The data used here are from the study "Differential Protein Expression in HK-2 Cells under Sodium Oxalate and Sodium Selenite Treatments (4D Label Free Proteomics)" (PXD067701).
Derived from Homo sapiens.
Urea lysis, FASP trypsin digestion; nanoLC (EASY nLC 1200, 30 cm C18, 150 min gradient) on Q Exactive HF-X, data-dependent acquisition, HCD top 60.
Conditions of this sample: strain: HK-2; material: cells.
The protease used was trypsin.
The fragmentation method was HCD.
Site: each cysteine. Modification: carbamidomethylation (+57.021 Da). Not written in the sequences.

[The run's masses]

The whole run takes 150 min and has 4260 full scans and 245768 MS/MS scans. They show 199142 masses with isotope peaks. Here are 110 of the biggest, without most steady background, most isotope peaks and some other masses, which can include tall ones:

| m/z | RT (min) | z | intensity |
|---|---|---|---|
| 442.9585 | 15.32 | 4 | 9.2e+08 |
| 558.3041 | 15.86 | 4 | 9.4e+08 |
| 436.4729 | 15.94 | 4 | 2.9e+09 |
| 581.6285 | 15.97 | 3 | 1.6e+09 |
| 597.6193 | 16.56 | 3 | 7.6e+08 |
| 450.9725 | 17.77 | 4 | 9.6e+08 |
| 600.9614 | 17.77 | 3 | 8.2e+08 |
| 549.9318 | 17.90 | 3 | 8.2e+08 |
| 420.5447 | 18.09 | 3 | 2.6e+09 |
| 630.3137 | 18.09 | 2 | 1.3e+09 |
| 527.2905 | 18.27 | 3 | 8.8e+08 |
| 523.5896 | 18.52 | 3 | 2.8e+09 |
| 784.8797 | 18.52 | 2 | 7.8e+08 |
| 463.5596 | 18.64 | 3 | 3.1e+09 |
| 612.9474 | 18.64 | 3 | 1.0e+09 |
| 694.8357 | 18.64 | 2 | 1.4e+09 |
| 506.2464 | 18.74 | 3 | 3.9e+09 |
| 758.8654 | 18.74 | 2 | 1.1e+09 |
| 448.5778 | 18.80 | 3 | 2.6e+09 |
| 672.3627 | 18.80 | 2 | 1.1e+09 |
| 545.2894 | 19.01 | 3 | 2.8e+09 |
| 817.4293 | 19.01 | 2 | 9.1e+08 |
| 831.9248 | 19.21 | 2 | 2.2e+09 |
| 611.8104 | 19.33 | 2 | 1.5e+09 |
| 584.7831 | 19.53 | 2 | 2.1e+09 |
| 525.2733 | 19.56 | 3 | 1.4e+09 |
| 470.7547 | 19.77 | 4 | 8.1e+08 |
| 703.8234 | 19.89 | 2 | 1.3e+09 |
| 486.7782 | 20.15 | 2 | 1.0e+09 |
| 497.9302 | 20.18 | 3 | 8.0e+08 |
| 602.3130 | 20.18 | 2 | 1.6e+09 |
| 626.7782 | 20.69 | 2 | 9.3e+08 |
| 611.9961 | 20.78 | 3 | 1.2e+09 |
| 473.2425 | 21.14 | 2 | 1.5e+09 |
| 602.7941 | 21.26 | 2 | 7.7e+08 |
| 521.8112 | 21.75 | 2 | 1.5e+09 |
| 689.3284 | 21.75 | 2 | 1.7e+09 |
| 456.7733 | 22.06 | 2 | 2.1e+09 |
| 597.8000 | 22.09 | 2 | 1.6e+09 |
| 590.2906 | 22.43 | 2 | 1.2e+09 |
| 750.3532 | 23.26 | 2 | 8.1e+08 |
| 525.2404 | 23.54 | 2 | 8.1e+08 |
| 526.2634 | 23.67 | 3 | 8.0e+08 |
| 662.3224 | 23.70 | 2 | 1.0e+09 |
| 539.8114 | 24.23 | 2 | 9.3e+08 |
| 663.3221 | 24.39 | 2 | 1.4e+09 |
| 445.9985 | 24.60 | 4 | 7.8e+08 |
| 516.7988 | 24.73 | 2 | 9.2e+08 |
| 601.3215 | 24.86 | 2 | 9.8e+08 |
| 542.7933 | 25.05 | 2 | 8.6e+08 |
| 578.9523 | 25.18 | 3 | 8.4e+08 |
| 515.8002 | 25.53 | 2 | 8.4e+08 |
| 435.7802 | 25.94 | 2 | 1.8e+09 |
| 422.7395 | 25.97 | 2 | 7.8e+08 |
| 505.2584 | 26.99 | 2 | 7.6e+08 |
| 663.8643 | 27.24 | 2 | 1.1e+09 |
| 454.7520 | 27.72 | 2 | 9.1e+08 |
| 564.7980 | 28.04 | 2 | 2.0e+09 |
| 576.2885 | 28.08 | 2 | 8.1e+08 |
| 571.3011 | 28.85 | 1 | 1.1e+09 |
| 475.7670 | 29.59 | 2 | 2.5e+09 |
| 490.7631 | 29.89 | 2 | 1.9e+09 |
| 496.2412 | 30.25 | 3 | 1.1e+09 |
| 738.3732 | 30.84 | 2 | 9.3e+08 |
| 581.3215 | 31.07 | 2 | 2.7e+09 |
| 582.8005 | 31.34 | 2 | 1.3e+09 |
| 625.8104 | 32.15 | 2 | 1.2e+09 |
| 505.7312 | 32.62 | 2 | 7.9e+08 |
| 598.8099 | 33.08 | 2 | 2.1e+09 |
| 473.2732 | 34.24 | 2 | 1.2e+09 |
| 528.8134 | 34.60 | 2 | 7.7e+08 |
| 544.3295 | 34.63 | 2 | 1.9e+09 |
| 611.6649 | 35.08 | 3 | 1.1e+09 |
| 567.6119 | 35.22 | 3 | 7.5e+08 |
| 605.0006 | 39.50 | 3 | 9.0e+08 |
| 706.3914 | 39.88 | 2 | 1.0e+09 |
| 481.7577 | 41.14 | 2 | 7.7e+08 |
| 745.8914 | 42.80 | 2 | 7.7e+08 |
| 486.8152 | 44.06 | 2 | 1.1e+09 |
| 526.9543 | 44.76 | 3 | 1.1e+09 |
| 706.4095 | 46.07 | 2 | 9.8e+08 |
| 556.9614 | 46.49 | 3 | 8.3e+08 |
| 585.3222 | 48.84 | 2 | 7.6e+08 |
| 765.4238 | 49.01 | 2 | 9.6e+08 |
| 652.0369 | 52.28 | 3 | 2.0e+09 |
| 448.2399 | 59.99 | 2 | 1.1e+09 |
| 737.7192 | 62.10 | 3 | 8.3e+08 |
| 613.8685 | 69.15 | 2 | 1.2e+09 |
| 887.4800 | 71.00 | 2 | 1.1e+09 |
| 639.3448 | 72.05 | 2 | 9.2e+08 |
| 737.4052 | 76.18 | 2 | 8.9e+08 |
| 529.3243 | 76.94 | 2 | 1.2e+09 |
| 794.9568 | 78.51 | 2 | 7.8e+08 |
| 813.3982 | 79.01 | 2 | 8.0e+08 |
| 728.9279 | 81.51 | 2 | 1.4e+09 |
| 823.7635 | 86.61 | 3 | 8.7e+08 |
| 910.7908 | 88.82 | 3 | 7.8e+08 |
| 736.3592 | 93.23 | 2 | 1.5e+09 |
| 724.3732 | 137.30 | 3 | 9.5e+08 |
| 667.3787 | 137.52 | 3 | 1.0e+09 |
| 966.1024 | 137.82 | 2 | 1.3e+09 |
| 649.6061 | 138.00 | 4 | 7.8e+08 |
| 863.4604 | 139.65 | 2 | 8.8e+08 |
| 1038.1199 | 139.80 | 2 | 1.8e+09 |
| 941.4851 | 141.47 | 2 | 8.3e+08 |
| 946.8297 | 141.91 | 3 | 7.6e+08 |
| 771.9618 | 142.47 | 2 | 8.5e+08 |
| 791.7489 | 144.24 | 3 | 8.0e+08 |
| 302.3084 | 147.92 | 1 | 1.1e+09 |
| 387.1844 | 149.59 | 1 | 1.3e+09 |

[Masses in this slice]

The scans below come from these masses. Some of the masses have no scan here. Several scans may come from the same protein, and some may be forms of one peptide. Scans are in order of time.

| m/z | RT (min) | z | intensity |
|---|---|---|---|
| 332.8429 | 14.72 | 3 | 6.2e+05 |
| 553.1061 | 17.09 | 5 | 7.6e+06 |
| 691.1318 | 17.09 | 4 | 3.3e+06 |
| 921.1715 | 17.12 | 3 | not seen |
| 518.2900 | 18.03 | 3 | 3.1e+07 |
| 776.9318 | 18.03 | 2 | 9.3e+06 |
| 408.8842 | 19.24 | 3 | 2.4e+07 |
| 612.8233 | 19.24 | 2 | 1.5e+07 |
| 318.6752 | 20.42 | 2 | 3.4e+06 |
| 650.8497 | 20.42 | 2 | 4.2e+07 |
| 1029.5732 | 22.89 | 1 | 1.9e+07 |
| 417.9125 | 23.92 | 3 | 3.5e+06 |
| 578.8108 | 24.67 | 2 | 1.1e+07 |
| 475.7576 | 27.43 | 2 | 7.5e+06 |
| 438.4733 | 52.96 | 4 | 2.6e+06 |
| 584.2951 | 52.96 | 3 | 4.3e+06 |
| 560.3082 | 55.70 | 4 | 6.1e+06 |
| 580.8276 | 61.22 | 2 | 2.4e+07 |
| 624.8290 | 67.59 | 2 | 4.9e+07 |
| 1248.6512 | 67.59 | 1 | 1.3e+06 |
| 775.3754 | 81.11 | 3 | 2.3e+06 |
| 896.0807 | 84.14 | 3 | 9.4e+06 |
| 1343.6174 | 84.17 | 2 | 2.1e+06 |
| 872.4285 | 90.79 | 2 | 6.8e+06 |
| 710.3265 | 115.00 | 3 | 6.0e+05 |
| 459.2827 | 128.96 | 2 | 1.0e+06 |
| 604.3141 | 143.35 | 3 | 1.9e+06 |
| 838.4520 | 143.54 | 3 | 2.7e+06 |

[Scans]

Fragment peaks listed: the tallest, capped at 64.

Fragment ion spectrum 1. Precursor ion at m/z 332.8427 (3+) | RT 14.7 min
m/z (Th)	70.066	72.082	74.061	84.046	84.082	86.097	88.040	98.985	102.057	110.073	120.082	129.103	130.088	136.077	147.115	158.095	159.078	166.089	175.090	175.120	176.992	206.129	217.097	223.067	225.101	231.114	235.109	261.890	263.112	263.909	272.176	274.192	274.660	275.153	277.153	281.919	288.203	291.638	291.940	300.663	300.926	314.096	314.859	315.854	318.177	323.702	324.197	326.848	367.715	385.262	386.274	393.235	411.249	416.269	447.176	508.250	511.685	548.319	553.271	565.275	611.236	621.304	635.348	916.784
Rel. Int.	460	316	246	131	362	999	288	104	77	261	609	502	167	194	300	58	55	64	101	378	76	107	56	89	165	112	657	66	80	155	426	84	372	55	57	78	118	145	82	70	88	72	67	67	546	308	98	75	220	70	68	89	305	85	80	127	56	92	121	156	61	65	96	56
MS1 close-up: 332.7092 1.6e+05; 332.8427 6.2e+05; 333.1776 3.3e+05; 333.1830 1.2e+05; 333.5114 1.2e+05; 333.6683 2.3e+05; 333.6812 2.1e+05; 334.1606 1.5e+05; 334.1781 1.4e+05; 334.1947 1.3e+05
Peak labels: 175.120 = y1 +R, 274.192 = y2 +V, 411.249 = y3 +H, 206.129 = y3++, 548.319 = y4 +H, 274.660 = y4++, 635.348 = y5 +S, 318.177 = y5++, 367.715 = y6++ +V, 158.095 = y1-NH3, 88.040 = a1, 235.109 = a2, 72.082 = imm(V), 110.073 = imm(H), 120.082 = imm(F)
Peptide matches:
1. DFVSHHVR - confident
Protein: Nucleobindin-1 (NUCB1, Q02818)

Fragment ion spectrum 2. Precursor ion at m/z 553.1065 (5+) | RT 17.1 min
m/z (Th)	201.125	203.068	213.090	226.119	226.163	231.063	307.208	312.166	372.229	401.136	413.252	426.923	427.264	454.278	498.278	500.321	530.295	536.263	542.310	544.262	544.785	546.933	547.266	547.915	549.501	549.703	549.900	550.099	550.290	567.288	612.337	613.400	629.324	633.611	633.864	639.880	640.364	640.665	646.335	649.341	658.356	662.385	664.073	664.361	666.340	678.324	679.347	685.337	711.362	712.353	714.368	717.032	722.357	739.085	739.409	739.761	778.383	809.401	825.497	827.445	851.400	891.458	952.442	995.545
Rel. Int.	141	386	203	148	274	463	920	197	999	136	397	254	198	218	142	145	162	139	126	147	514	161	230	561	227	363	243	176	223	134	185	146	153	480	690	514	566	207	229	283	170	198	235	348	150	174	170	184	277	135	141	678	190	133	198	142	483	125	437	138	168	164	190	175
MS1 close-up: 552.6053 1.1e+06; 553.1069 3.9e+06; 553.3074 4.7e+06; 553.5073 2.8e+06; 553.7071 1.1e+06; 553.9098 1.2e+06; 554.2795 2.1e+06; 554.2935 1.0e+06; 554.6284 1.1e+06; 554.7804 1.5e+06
Peak labels: 372.229 = y3 +PQK, 500.321 = y4 +K, 613.400 = y5 +I, 307.208 = y5++, 825.497 = y7 +PD, 413.252 = y7++, 639.880 = y11++, 426.923 = y11+++, 995.545 = y17++, 739.085 = y19+++ +PK, 231.063 = b2 +DD, 678.324 = b12++, 646.335 = b17+++, 717.032 = b19+++ +PD, 401.136 = b4-H2O, 203.068 = a2, 549.501 = precursor-H2O^5, 549.703 = precursor-NH3^5, 712.353 = internal-PEEEVK, 549.900 = precursor-NH3^5 iso1, 550.099 = precursor-NH3^5 iso2
Peptide matches:
1. DDSTKPKPEEEVKPVKEPDIKPQK - probable
Protein: BRO1 domain-containing protein BROX (BROX, Q5VW32)

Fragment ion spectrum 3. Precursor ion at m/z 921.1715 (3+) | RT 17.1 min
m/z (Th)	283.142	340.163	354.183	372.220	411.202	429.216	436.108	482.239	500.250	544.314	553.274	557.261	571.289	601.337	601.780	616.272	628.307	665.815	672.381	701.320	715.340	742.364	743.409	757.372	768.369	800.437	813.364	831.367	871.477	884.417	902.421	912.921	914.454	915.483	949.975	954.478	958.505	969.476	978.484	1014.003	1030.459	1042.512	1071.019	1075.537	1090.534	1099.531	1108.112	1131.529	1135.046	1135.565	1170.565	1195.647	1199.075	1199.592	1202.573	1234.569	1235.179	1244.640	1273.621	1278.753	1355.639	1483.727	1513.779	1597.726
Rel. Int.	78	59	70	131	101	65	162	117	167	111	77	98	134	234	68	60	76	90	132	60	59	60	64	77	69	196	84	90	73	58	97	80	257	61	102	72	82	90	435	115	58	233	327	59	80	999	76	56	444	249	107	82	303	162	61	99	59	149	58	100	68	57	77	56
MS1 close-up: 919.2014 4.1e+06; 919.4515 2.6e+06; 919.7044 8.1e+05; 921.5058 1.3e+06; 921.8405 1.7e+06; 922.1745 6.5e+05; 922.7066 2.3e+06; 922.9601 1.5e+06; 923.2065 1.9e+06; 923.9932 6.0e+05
Peak labels: 372.220 = y3 +PQK, 1278.753 = y11, 1108.112 = y19++, 1355.639 = b12, 1483.727 = b13 +K, 742.364 = b13++, 1195.647 = b21++, 915.483 = precursor-NH3+++
Peptide matches:
1. DDSTKPKPEEEVKPVKEPDIKPQK - possible
Protein: BRO1 domain-containing protein BROX (BROX, Q5VW32), if the peptide is right

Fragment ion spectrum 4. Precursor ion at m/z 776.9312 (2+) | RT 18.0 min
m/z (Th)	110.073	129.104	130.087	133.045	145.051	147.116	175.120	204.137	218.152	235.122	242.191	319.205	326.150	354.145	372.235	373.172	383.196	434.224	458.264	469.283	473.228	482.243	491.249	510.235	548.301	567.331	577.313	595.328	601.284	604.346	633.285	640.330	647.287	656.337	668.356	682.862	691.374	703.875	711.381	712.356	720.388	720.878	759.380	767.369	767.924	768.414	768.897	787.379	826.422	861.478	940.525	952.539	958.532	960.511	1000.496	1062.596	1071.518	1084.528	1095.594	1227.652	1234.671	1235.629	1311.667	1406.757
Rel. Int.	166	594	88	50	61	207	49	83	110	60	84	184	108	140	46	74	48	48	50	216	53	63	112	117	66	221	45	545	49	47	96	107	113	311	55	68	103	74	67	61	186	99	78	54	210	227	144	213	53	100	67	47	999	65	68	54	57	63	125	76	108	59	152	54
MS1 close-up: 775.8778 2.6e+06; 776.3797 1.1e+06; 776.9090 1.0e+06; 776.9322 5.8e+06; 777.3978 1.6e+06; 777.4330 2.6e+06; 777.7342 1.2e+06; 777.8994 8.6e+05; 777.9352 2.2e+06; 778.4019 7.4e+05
Peak labels: 147.116 = y1 +K, 218.152 = y2 +A, 319.205 = y3 +T, 434.224 = y4 +D, 491.249 = y5 +G, 691.374 = y7 +SI, 861.478 = y9 +GL, 958.532 = y10 +P, 1095.594 = y11 +H, 548.301 = y11++, 1311.667 = y13 +SE, 656.337 = y13++, 720.388 = y14++ +K, 242.191 = b2 +IK, 458.264 = b4 +SE, 595.328 = b5 +H, 1062.596 = b10, 1234.671 = b12 +GD, 668.356 = b13++ +T, 1406.757 = b14 +A, 703.875 = b14++, 129.104 = y1-H2O, 130.087 = y1-NH3, 940.525 = y10-H2O, 711.381 = y14-H2O++, 577.313 = b5-H2O, 567.331 = a5, 767.924 = precursor-H2O++, 768.414 = precursor-NH3++, 235.122 = internal-HP, 354.145 = internal-SEH, 482.243 = internal-KSEH, 110.073 = imm(H)
Peptide matches:
1. IKSEHPGLSIGDTAK - confident
Protein: High mobility group protein B2 (HMGB2, P26583)

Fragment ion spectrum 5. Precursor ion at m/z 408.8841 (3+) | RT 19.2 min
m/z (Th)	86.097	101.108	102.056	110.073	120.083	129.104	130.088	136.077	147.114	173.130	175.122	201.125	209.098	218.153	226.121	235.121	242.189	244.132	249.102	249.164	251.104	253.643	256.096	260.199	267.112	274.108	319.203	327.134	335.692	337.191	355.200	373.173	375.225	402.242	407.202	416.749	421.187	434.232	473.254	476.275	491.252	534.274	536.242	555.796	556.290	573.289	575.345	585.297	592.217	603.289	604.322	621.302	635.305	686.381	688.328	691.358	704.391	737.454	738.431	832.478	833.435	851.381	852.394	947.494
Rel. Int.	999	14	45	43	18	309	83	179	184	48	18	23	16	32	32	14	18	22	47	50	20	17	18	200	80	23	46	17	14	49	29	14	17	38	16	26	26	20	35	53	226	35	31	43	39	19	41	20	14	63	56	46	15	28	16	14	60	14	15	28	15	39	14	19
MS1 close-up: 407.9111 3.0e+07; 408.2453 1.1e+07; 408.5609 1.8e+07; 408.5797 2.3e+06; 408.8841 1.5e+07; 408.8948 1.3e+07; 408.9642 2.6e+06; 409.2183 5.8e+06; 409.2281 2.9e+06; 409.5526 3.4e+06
Relative to scan 4, the neutral mass is about 328.22 Da lighter. The peaks in common include that scan's y1, y2, y3, y4, y5 and y7. Shifted by that mass: scan 4's b5 to 267.112 (b2 here).
Peak labels: 147.114 = y1 +K, 218.153 = y2 +A, 319.203 = y3 +T, 434.232 = y4 +D, 491.252 = y5 +G, 691.358 = y7 +SI, 267.112 = b2 +EH, 421.187 = b4 +PG, 534.274 = b5 +L, 621.302 = b6 +S, 129.104 = y1-H2O, 130.088 = y1-NH3, 201.125 = y2-NH3, 249.102 = b2-H2O, 603.289 = b6-H2O, 102.056 = a1, 235.121 = internal-HP, 256.096 = internal-GDT-H2O, 274.108 = internal-GDT, 355.200 = internal-PGLS, 373.173 = internal-SIGD, 86.097 = imm(L/I), 101.108 = imm(K), 110.073 = imm(H)
Peptide matches:
1. EHPGLSIGDTAK - confident
Protein: High mobility group protein B2 (HMGB2, P26583)

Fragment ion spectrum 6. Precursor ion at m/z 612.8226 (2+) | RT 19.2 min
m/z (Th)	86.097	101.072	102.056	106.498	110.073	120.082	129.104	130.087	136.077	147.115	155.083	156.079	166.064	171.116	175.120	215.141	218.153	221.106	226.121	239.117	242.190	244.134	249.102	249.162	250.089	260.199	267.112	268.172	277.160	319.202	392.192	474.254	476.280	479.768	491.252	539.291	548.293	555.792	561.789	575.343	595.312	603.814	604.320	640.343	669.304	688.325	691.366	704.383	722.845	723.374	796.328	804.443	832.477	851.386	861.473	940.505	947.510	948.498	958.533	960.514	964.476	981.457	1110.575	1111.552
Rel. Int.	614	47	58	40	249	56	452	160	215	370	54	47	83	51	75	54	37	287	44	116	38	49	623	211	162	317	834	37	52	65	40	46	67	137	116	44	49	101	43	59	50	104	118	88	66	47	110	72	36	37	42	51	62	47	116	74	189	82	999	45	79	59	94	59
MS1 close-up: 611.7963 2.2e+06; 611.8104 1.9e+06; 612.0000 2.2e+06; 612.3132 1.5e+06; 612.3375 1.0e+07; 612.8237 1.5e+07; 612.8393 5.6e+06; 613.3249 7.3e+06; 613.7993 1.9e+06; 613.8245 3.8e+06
Same neutral mass as scan 5, at another charge and at about the same time. Shared peaks include scan 5's b2, y1, y2, y3, y5 and y7.
Peak labels: 147.115 = y1 +K, 218.153 = y2 +A, 319.202 = y3 +T, 491.252 = y5 +GD, 691.366 = y7 +SI, 804.443 = y8 +L, 861.473 = y9 +G, 958.533 = y10 +P, 479.768 = y10++, 548.293 = y11++ +H, 267.112 = b2 +EH, 129.104 = y1-H2O, 130.087 = y1-NH3, 940.505 = y10-H2O, 539.291 = y11-H2O++, 249.102 = b2-H2O, 102.056 = a1, 239.117 = a2, 603.814 = precursor-H2O++, 155.083 = internal-PG, 171.116 = internal-GL, 86.097 = imm(L/I), 110.073 = imm(H), 604.320 = precursor-H2O++ iso1
Peptide matches:
1. EHPGLSIGDTAK - confident
Protein: High mobility group protein B2 (HMGB2, P26583)

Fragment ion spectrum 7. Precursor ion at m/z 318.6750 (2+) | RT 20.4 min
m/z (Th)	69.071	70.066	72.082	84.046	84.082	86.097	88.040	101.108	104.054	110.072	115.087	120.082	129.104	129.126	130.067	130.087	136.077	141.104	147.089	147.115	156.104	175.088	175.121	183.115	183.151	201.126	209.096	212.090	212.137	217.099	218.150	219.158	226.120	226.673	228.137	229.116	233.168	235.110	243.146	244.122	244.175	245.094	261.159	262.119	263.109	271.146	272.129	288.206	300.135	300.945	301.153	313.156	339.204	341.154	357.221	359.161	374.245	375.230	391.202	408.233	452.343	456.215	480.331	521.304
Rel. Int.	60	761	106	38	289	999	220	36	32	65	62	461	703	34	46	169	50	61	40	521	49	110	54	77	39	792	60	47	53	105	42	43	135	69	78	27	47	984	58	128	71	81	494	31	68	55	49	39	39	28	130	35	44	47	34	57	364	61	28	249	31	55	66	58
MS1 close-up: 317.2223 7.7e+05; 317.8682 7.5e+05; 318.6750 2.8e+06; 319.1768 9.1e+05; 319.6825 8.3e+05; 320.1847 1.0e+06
Peak labels: nothing assigned
Peptide matches: unknown

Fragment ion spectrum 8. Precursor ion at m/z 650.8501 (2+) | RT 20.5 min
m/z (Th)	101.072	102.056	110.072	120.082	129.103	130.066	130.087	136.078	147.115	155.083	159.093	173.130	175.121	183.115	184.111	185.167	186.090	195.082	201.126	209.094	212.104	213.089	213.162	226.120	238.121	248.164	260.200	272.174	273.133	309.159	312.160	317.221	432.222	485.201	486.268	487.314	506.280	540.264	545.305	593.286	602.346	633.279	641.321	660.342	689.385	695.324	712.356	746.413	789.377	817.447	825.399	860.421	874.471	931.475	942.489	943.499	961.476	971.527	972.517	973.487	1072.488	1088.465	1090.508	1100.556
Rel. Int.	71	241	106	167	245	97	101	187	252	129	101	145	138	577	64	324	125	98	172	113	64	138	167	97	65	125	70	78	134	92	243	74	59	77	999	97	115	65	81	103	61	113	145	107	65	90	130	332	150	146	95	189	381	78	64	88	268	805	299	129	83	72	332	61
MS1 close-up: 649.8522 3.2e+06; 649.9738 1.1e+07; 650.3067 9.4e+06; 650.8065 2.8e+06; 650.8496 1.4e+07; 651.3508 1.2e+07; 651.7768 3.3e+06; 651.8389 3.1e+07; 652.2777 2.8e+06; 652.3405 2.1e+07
Peak labels: 147.115 = y1 +K, 260.200 = y2 +I, 317.221 = y3 +G, 689.385 = y7, 746.413 = y8 +G, 817.447 = y9 +A, 874.471 = y10 +G, 971.527 = y11 +P, 486.268 = y11++, 1100.556 = y12 +E, 201.126 = b2 +VT, 129.103 = y1-H2O, 130.087 = y1-NH3, 183.115 = b2-H2O, 312.160 = b3-H2O, 173.130 = a2, 155.083 = internal-PG, 186.090 = internal-GAG, 226.120 = internal-PGA, 485.201 = internal-PGAGSD, 102.056 = imm(E)
Peptide matches:
1. VTEPGAGSDVAGIK - confident
Protein: Medium-chain specific acyl-CoA dehydrogenase, mitochondrial (ACADM, P11310)

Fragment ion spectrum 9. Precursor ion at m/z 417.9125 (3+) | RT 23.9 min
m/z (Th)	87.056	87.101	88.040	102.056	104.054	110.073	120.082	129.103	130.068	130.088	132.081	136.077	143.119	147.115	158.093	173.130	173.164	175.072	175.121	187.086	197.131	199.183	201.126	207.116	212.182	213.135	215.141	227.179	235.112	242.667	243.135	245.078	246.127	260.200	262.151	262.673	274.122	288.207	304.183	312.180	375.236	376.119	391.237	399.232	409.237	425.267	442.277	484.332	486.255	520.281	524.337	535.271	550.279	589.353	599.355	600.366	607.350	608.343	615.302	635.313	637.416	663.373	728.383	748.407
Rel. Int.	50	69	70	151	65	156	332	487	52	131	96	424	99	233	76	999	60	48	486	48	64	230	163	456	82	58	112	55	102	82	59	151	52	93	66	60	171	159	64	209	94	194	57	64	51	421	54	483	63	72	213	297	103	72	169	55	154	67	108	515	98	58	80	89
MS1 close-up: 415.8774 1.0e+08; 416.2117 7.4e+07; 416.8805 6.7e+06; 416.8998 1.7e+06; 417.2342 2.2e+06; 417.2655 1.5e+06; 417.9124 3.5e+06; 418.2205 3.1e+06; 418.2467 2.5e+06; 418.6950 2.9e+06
Peak labels: 175.121 = y1 +R, 312.180 = y2 +H, 425.267 = y3 +I, 213.135 = y3++, 524.337 = y4 +V, 262.673 = y4++, 637.416 = y5 +L, 486.255 = b4, 615.302 = b5 +E, 728.383 = b6 +L, 158.093 = y1-NH3, 88.040 = a1, 102.056 = imm(E), 110.073 = imm(H)
Peptide matches:
1. DKEIELVIHR - probable
Protein: Centrosomal protein of 131 kDa (CEP131, Q9UPN4)

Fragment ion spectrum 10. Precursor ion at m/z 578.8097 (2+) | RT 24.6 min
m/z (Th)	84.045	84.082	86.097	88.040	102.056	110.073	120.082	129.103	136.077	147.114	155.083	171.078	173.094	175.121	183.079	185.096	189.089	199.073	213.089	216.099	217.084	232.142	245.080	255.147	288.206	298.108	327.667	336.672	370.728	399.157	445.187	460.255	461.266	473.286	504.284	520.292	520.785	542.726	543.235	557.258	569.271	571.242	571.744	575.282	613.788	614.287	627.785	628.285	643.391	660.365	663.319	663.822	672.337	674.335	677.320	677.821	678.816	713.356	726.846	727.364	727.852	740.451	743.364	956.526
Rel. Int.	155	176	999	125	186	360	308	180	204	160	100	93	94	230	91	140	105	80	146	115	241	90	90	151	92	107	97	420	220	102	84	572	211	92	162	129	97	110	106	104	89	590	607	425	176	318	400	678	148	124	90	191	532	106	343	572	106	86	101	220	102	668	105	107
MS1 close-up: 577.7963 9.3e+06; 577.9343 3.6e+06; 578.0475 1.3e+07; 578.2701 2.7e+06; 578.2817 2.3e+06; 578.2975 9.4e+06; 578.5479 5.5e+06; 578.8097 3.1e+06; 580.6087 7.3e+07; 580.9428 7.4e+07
Peak labels: 175.121 = y1 +R, 232.142 = y2 +G, 473.286 = y4 +QI, 643.391 = y6 +GI, 740.451 = y7 +P, 370.728 = y7++, 956.526 = y9 +DT, 571.242 = b6, 183.079 = b2-H2O, 298.108 = b3-H2O, 399.157 = b4-H2O, 102.056 = a1, 173.094 = a2, 84.045 = imm(E-H2O), 86.097 = imm(L/I), 88.040 = imm(D)
Peptide matches:
1. EADTPGIQIGR - confident
Protein: Medium-chain specific acyl-CoA dehydrogenase, mitochondrial (ACADM, P11310)

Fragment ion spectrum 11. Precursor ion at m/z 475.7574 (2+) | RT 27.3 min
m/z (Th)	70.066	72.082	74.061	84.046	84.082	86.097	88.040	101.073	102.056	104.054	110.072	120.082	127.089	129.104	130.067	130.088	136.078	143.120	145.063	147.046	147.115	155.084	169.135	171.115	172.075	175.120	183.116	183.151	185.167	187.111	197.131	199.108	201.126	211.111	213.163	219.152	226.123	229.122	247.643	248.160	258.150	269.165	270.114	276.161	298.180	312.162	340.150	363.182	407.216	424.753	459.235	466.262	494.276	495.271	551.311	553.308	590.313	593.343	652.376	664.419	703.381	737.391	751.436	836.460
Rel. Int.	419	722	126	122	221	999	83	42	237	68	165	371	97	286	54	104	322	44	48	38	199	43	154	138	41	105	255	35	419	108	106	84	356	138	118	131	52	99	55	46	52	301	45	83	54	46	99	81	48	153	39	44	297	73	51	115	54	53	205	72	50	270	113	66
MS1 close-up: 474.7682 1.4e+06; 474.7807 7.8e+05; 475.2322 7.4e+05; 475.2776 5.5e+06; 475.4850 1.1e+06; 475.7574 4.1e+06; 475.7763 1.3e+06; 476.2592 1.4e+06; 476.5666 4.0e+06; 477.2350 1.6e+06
Peak labels: 269.165 = y2 +HL, 494.276 = y4 +PQ, 247.643 = y4++, 593.343 = y5 +V, 229.122 = b2 +EV, 211.111 = b2-H2O, 340.150 = b3-H2O, 102.056 = a1, 201.126 = a2, 169.135 = internal-VP-CO, 197.131 = internal-VP, 226.123 = internal-PQ, 363.182 = internal-PQH, 70.066 = imm(P), 72.082 = imm(V), 84.046 = imm(E-H2O), 86.097 = imm(L/I), 101.073 = imm(Q), 110.072 = imm(H)
Peptide matches:
1. EVEVPQHL - possible
Protein: Nucleobindin-1 (NUCB1, Q02818), if the peptide is right

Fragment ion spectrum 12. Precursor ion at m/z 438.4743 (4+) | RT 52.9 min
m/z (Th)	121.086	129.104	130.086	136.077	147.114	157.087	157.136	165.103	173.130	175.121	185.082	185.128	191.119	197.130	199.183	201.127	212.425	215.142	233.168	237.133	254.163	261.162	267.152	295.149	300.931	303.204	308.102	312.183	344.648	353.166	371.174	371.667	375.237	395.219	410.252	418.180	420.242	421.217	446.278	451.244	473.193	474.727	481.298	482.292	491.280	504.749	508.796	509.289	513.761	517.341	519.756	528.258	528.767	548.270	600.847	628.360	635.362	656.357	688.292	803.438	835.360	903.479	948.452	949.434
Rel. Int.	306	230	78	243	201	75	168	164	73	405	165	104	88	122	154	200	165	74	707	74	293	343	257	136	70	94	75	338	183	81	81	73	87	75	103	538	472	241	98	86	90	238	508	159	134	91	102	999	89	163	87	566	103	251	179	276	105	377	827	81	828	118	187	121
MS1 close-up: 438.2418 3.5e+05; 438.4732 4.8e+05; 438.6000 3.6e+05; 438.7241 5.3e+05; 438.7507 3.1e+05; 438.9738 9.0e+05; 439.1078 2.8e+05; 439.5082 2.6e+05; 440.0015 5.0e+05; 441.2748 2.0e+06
Peak labels: 175.121 = y1 +R, 312.183 = y2 +H, 528.258 = y4 +SE, 688.292 = y5 +C, 344.648 = y5++, 835.360 = y6 +F, 418.180 = y6++, 948.452 = y7 +L, 474.727 = y7++, 548.270 = y8++ +F, 254.163 = b2 +RP, 509.289 = b5 +PSA, 656.357 = b6 +F, 803.438 = b7 +F, 295.149 = y2-NH3, 237.133 = b2-NH3, 420.242 = b4-H2O, 421.217 = b4-NH3, 491.280 = b5-H2O, 628.360 = a6, 233.168 = internal-FL-CO, 261.162 = internal-FL
Peptide matches:
1. RPPSAFFLFCSEHR - confident
Protein: High mobility group protein B2 (HMGB2, P26583)

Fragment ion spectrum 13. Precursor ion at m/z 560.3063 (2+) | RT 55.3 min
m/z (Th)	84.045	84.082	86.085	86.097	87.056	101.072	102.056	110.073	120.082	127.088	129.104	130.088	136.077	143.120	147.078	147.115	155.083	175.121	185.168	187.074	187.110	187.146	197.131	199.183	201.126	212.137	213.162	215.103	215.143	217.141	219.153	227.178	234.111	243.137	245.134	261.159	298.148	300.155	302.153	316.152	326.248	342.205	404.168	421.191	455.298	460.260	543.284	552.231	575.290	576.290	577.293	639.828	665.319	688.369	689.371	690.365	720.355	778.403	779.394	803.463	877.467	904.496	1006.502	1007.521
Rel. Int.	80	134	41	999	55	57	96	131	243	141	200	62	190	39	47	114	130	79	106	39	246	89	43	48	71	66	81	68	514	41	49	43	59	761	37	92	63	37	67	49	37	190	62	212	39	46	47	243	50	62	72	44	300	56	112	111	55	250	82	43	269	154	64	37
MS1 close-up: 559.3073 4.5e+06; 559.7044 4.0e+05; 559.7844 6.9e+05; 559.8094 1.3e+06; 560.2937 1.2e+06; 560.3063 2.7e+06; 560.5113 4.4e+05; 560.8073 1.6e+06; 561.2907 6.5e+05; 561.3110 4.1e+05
Peak labels: 147.115 = y1 +K, 261.159 = y2 +N, 421.191 = y3 +C, 552.231 = y4 +M, 665.319 = y5 +L, 778.403 = y6 +L, 877.467 = y7 +V, 1006.502 = y8 +E, 243.137 = b2 +LE, 342.205 = b3 +V, 455.298 = b4 +L, 129.104 = y1-H2O, 130.088 = y1-NH3, 404.168 = y3-NH3, 215.143 = a2, 185.168 = internal-VL-CO, 199.183 = internal-LL-CO, 213.162 = internal-VL, 217.141 = internal-LM-CO, 227.178 = internal-LL, 245.134 = internal-LM, 326.248 = internal-VLL, 84.045 = imm(E-H2O), 84.082 = imm(K-NH3), 86.097 = imm(L/I), 87.056 = imm(N), 102.056 = imm(E)
Peptide matches:
1. LEVLLMCNK - confident
Protein: Large ribosomal subunit protein eL32 (RPL32, P62910)

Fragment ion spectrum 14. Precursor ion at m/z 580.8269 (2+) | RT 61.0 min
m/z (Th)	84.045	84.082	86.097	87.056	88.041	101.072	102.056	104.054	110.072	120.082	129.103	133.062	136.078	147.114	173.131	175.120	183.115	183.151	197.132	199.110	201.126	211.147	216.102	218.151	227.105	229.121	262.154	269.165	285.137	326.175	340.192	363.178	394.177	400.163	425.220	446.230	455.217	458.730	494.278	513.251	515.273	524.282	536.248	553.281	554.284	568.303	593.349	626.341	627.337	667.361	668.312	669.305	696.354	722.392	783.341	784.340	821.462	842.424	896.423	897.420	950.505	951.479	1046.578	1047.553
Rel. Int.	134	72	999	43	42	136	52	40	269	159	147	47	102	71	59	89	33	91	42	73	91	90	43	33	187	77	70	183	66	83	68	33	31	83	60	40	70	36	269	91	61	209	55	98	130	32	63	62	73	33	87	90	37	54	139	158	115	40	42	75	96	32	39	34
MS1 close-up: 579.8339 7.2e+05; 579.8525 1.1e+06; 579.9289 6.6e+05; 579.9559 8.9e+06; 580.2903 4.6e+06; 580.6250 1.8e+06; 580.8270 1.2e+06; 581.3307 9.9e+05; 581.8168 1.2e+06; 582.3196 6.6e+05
Peak labels: 269.165 = y2 +HL, 494.278 = y4 +PQ, 593.349 = y5 +V, 722.392 = y6 +E, 821.462 = y7 +V, 950.505 = y8 +E, 1047.553 = y9 +P, 524.282 = y9++, 211.147 = b2 +LP, 340.192 = b3 +E, 568.303 = b5 +VE, 667.361 = b6 +V, 515.273 = b9++ +PQH, 183.151 = a2, 197.132 = internal-VP, 199.110 = internal-PE-CO, 201.126 = internal-EV-CO, 227.105 = internal-PE, 229.121 = internal-EV, 326.175 = internal-PEV, 455.217 = internal-PEVE, 554.284 = internal-PEVEV, 84.045 = imm(E-H2O), 86.097 = imm(L/I), 101.072 = imm(Q), 102.056 = imm(E), 110.072 = imm(H)
Peptide matches:
1. LPEVEVPQHL - confident
Protein: Nucleobindin-1 (NUCB1, Q02818)
Probably mixed in: FHDLLSQLDDQYSR (3+, m/z 579.62): 175.120 = y1, 262.154 = y2, 285.137 = b2, 400.163 = b3, 425.220 = y3, 513.251 = b4, 553.281 = y4, 626.341 = b5, 668.312 = y5, 783.341 = y6, 896.423 = y7

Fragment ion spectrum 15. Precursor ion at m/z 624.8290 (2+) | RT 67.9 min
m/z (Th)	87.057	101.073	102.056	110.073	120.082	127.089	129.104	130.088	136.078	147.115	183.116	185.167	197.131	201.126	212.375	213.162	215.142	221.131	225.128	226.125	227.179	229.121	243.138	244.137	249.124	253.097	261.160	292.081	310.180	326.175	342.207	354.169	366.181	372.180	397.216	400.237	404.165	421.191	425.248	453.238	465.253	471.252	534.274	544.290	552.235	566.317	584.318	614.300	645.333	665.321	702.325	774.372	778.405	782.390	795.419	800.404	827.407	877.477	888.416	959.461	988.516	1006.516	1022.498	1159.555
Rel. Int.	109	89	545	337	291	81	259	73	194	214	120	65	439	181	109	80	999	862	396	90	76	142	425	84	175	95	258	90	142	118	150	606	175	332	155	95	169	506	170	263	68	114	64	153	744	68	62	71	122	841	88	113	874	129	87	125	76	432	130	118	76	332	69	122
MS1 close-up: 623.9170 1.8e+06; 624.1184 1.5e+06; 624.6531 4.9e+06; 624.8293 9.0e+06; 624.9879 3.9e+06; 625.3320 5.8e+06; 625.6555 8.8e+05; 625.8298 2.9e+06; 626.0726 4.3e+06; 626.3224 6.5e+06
Against scan 13, this peptide measures about 129.05 Da heavier. Shared peaks include that scan's y1, y2, y3, y4, y5, y6, y7 and y8. Moved by the same mass: scan 13's b2 to 372.180 (b3 here), b3 to 471.252 (b4 here).
Peak labels: 147.115 = y1 +K, 261.160 = y2 +N, 421.191 = y3 +C, 552.235 = y4 +M, 665.321 = y5 +L, 778.405 = y6 +L, 877.477 = y7 +V, 1006.516 = y8 +E, 243.138 = b2 +EL, 372.180 = b3 +E, 471.252 = b4 +V, 129.104 = y1-H2O, 130.088 = y1-NH3, 244.137 = y2-NH3, 404.165 = y3-NH3, 225.128 = b2-H2O, 354.169 = b3-H2O, 453.238 = b4-H2O, 102.056 = a1, 215.142 = a2, 185.167 = internal-VL-CO, 201.126 = internal-EV-CO, 213.162 = internal-VL, 227.179 = internal-LL, 229.121 = internal-EV, 292.081 = internal-MC, 342.207 = internal-LEV, 87.057 = imm(N)
Peptide matches:
1. ELEVLLMCNK - confident
Protein: Large ribosomal subunit protein eL32 (RPL32, P62910)

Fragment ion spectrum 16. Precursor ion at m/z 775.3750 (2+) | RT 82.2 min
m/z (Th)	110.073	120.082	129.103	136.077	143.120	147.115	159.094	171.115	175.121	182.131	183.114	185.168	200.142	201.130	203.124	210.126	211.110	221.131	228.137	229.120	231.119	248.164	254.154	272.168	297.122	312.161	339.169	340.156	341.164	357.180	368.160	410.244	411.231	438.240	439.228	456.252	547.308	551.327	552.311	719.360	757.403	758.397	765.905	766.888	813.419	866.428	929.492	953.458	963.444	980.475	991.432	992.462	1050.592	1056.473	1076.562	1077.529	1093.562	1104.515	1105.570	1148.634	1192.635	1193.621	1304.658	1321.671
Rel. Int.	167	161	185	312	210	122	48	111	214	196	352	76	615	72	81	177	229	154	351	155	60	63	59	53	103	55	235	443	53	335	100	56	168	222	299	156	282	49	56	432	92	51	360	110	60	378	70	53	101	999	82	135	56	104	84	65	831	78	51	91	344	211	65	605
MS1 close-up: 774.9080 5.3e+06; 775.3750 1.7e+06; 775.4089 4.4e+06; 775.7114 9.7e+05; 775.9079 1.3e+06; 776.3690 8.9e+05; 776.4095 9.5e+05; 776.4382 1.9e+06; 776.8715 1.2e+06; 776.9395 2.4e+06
Peak labels: nothing assigned
Peptide matches: no confident match

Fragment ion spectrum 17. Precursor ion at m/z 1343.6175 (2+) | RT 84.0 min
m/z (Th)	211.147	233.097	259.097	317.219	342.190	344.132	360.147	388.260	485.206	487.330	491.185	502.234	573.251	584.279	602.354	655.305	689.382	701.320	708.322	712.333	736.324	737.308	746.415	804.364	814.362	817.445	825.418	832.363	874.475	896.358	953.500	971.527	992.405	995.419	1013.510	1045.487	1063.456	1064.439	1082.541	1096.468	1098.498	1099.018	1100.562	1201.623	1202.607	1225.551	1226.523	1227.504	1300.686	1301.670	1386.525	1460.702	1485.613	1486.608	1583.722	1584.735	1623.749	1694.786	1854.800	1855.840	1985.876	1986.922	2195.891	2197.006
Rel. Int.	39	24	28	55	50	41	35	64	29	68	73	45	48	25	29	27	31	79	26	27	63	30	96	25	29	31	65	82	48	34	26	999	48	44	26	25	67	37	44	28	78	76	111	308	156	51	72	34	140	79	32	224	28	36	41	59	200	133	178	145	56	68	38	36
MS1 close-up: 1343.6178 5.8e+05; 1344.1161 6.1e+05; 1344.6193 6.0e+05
Against scan 8, the neutral mass is about 1385.53 Da heavier. Shared peaks include scan 8's y3, y7, y8, y9, y10, y11 and y12.
Peak labels: 317.219 = y3 +GIK, 388.260 = y4 +A, 487.330 = y5 +V, 602.354 = y6 +D, 689.382 = y7 +S, 746.415 = y8 +G, 817.445 = y9 +A, 874.475 = y10 +G, 971.527 = y11 +P, 1100.562 = y12 +E, 1201.623 = y13 +T, 1300.686 = y14 +V, 1460.702 = y15 +C, 1623.749 = y16 +Y, 1694.786 = y17 +A, 1854.800 = y18 +C, 1985.876 = y19 +M, 1098.498 = y21++ +PL, 233.097 = b2 +MT, 491.185 = b4 +EE, 701.320 = b6 +PL, 832.363 = b7 +M, 992.405 = b8 +C, 1386.525 = b11 +AYC, 1485.613 = b12 +V, 953.500 = y11-H2O, 1082.541 = y12-H2O, 344.132 = b3-H2O, 814.362 = b7-H2O, 804.364 = a7, 211.147 = internal-PL, 573.251 = internal-PLMCA, 736.324 = internal-PLMCAY, 1486.608 = b12 iso1
Peptide matches:
1. MTEEPLMCAYCVTEPGAGSDVAGIK - confident
Protein: Medium-chain specific acyl-CoA dehydrogenase, mitochondrial (ACADM, P11310)

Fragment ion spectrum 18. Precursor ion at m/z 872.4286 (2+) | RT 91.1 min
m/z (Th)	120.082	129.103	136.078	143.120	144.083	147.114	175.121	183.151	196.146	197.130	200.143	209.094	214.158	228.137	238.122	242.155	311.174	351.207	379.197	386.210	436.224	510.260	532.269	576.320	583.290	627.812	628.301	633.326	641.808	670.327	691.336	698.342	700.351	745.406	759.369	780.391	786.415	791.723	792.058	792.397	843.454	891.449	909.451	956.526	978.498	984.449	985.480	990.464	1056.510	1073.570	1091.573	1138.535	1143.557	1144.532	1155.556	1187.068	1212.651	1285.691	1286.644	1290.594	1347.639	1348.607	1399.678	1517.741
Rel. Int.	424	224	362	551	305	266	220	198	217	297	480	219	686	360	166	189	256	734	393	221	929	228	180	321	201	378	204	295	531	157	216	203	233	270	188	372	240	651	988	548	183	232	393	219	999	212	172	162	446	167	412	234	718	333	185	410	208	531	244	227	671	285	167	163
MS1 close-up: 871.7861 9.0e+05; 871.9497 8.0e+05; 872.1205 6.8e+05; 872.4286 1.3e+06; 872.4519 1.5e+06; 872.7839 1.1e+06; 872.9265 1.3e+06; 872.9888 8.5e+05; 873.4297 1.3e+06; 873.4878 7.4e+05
Peak labels: 147.114 = y1 +K, 532.269 = y4 +EQQ, 633.326 = y5 +T, 780.391 = y6 +F, 909.451 = y7 +E, 1056.510 = y8 +F, 1143.557 = y9 +S, 1290.594 = y10 +F, 1347.639 = y11 +G, 1517.741 = y13 +GL, 759.369 = y13++, 129.103 = y1-H2O, 386.210 = y3-NH3, 209.094 = b2-H2O, 379.197 = b4-H2O, 436.224 = b5-H2O, 583.290 = b6-H2O, 670.327 = b7-H2O, 228.137 = internal-GLG, 120.082 = imm(F)
Peptide matches:
1. EPGLGFSFEFTEQQK - confident
Protein: Medium-chain specific acyl-CoA dehydrogenase, mitochondrial (ACADM, P11310)

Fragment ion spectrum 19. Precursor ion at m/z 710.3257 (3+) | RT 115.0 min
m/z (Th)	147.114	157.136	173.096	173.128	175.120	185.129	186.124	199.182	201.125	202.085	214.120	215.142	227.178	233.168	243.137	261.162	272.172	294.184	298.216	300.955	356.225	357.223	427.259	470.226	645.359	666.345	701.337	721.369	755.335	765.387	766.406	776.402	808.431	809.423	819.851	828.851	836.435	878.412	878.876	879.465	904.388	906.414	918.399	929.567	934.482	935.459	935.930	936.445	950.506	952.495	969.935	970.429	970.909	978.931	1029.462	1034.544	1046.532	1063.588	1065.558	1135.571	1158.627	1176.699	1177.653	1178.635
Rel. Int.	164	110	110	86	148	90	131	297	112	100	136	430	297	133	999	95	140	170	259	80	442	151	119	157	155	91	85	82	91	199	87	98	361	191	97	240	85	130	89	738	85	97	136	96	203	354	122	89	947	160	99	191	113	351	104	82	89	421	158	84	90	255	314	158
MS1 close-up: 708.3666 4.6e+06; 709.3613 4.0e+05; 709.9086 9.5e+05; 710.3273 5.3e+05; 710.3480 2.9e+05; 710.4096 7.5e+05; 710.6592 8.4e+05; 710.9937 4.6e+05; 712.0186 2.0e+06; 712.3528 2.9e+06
Peak labels: nothing assigned
Peptide matches: unidentified

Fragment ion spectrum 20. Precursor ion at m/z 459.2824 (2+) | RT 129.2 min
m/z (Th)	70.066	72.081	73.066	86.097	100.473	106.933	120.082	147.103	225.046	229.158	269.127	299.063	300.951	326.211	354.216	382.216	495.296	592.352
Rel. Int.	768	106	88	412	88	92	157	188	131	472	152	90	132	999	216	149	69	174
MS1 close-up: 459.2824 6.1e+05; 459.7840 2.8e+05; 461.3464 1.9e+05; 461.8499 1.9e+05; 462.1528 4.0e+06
Peak labels: 229.158 = y2 +PL, 326.211 = y3 +P, 269.127 = b4, 382.216 = b5 +L, 592.352 = b7 +PL, 354.216 = a5, 70.066 = imm(P), 86.097 = imm(L/I)
Peptide matches:
1. GGPGLPLPPL - probable
Protein: Splicing factor, arginine/serine-rich 19 (SCAF1, Q9H7N4)

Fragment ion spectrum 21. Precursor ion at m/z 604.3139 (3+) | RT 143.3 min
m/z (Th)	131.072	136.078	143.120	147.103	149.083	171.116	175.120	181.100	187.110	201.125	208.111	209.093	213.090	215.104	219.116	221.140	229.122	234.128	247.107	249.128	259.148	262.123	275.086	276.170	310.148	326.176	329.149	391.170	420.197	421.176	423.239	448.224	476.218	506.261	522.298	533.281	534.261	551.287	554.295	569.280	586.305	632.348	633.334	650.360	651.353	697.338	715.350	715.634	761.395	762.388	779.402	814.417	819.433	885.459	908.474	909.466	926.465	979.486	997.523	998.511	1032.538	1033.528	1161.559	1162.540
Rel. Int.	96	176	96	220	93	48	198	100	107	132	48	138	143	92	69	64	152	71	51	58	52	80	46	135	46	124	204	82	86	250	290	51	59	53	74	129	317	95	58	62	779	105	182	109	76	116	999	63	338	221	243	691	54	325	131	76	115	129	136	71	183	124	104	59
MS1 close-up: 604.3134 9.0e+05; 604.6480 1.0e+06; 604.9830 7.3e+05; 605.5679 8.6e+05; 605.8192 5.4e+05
Peak labels: 175.120 = y1 +R, 276.170 = y2 +T, 423.239 = y3 +F, 586.305 = y4 +Y, 715.350 = y5 +E, 814.417 = y6 +V, 885.459 = y7 +A, 1161.559 = y9 +EF, 551.287 = b5, 650.360 = b6 +V, 779.402 = b7 +E, 926.465 = b8 +F, 569.280 = y4-NH3, 697.338 = y5-H2O, 208.111 = b2-H2O, 209.093 = b2-NH3, 420.197 = b4-H2O, 421.176 = b4-NH3, 533.281 = b5-H2O, 534.261 = b5-NH3, 632.348 = b6-H2O, 633.334 = b6-NH3, 761.395 = b7-H2O, 143.120 = internal-AV-CO, 171.116 = internal-AV, 201.125 = internal-DL-CO, 213.090 = internal-PD, 219.116 = internal-FA, 229.122 = internal-DL, 249.128 = internal-FT, 326.176 = internal-PDL, 522.298 = internal-PPDLV, 136.078 = imm(Y)
Peptide matches:
1. QPPDLVEFAVEYFTR - confident
Protein: cAMP-dependent protein kinase type II-alpha regulatory subunit (PRKAR2A, P13861)

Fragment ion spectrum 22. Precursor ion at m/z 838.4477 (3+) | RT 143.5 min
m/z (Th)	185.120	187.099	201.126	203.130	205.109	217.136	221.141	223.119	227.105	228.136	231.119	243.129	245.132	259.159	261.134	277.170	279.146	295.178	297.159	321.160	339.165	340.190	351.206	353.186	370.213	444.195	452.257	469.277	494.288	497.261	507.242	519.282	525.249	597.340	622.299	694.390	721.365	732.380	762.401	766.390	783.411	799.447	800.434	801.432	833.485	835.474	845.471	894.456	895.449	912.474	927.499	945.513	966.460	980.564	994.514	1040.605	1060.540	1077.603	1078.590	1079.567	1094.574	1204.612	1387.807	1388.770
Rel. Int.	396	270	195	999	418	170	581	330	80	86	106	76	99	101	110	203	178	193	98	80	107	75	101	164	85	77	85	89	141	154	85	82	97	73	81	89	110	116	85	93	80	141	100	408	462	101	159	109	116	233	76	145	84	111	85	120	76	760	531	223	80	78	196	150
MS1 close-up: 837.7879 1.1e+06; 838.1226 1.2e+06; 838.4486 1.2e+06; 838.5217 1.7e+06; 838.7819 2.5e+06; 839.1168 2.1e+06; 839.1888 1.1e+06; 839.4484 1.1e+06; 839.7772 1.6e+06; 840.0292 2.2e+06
Peak labels: 494.288 = y4, 833.485 = y7 +PEI, 980.564 = y8 +F, 1077.603 = y9 +P, 801.432 = y14++, 370.213 = b3 +QLQ, 469.277 = b4 +V, 597.340 = b5 +Q, 783.411 = b6 +W, 912.474 = b7 +E, 353.186 = b3-NH3, 452.257 = b4-NH3, 766.390 = b6-NH3, 894.456 = b7-H2O, 895.449 = b7-NH3, 340.190 = internal-PEI, 444.195 = internal-QWE, 525.249 = internal-PPGSW
Peptide matches:
1. QLQVQWEPPGSWPFPEIFSLK - probable
Protein: Interleukin-27 subunit beta (EBI3, Q14213)

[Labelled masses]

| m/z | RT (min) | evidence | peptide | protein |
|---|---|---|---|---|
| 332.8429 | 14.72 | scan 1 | DFVSHHVR | NUCB1 |
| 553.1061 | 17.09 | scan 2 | DDSTKPKPEEEVKPVKEPDIKPQK | BROX |
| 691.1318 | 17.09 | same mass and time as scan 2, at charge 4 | DDSTKPKPEEEVKPVKEPDIKPQK | BROX |
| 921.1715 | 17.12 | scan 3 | DDSTKPKPEEEVKPVKEPDIKPQK (uncertain) | BROX, if the peptide is right |
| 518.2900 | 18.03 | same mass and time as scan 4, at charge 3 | IKSEHPGLSIGDTAK | HMGB2 |
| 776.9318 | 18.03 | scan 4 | IKSEHPGLSIGDTAK | HMGB2 |
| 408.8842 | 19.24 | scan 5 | EHPGLSIGDTAK | HMGB2 |
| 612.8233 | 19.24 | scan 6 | EHPGLSIGDTAK | HMGB2 |
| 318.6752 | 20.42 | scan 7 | unknown | - |
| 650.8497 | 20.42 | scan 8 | VTEPGAGSDVAGIK | ACADM |
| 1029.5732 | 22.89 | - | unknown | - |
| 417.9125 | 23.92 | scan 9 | DKEIELVIHR | CEP131 |
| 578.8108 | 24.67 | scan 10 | EADTPGIQIGR | ACADM |
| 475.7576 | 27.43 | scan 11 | EVEVPQHL (only a guess) | NUCB1, if the peptide is right |
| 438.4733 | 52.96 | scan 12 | RPPSAFFLFCSEHR | HMGB2 |
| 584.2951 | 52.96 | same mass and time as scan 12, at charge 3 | RPPSAFFLFCSEHR | HMGB2 |
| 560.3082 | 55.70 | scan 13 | LEVLLMCNK | RPL32 |
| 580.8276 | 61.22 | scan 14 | LPEVEVPQHL | NUCB1 |
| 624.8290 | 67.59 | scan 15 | ELEVLLMCNK | RPL32 |
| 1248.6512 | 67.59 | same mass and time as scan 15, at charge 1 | ELEVLLMCNK | RPL32 |
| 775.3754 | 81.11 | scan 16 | unknown | - |
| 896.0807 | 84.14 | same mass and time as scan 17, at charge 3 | MTEEPLMCAYCVTEPGAGSDVAGIK | ACADM |
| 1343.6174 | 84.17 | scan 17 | MTEEPLMCAYCVTEPGAGSDVAGIK | ACADM |
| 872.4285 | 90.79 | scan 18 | EPGLGFSFEFTEQQK | ACADM |
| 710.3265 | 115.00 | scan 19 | unknown | - |
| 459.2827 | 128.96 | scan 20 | GGPGLPLPPL | SCAF1 |
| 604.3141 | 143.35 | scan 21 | QPPDLVEFAVEYFTR | PRKAR2A |
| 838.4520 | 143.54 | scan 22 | QLQVQWEPPGSWPFPEIFSLK | EBI3 |

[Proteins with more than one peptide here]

- Scans 1 and 14: 2 peptides of Nucleobindin-1 (NUCB1, Q02818). These scans cover residues 90-97 and 452-461 of its 461 residues. Scan 11 may belong here too.
- Scans 4, 5, 6 and 12: 3 peptides of High mobility group protein B2 (HMGB2, P26583). These scans cover residues 97-110 and 113-127 of its 209 residues.
- Scans 8, 10, 17 and 18: 4 peptides of Medium-chain specific acyl-CoA dehydrogenase, mitochondrial (ACADM, P11310). These scans cover residues 32-46, 149-173 and 225-235 of its 421 residues.
- Scans 13 and 15: 2 peptides of Large ribosomal subunit protein eL32 (RPL32, P62910). These scans cover residues 84-93 of its 135 residues.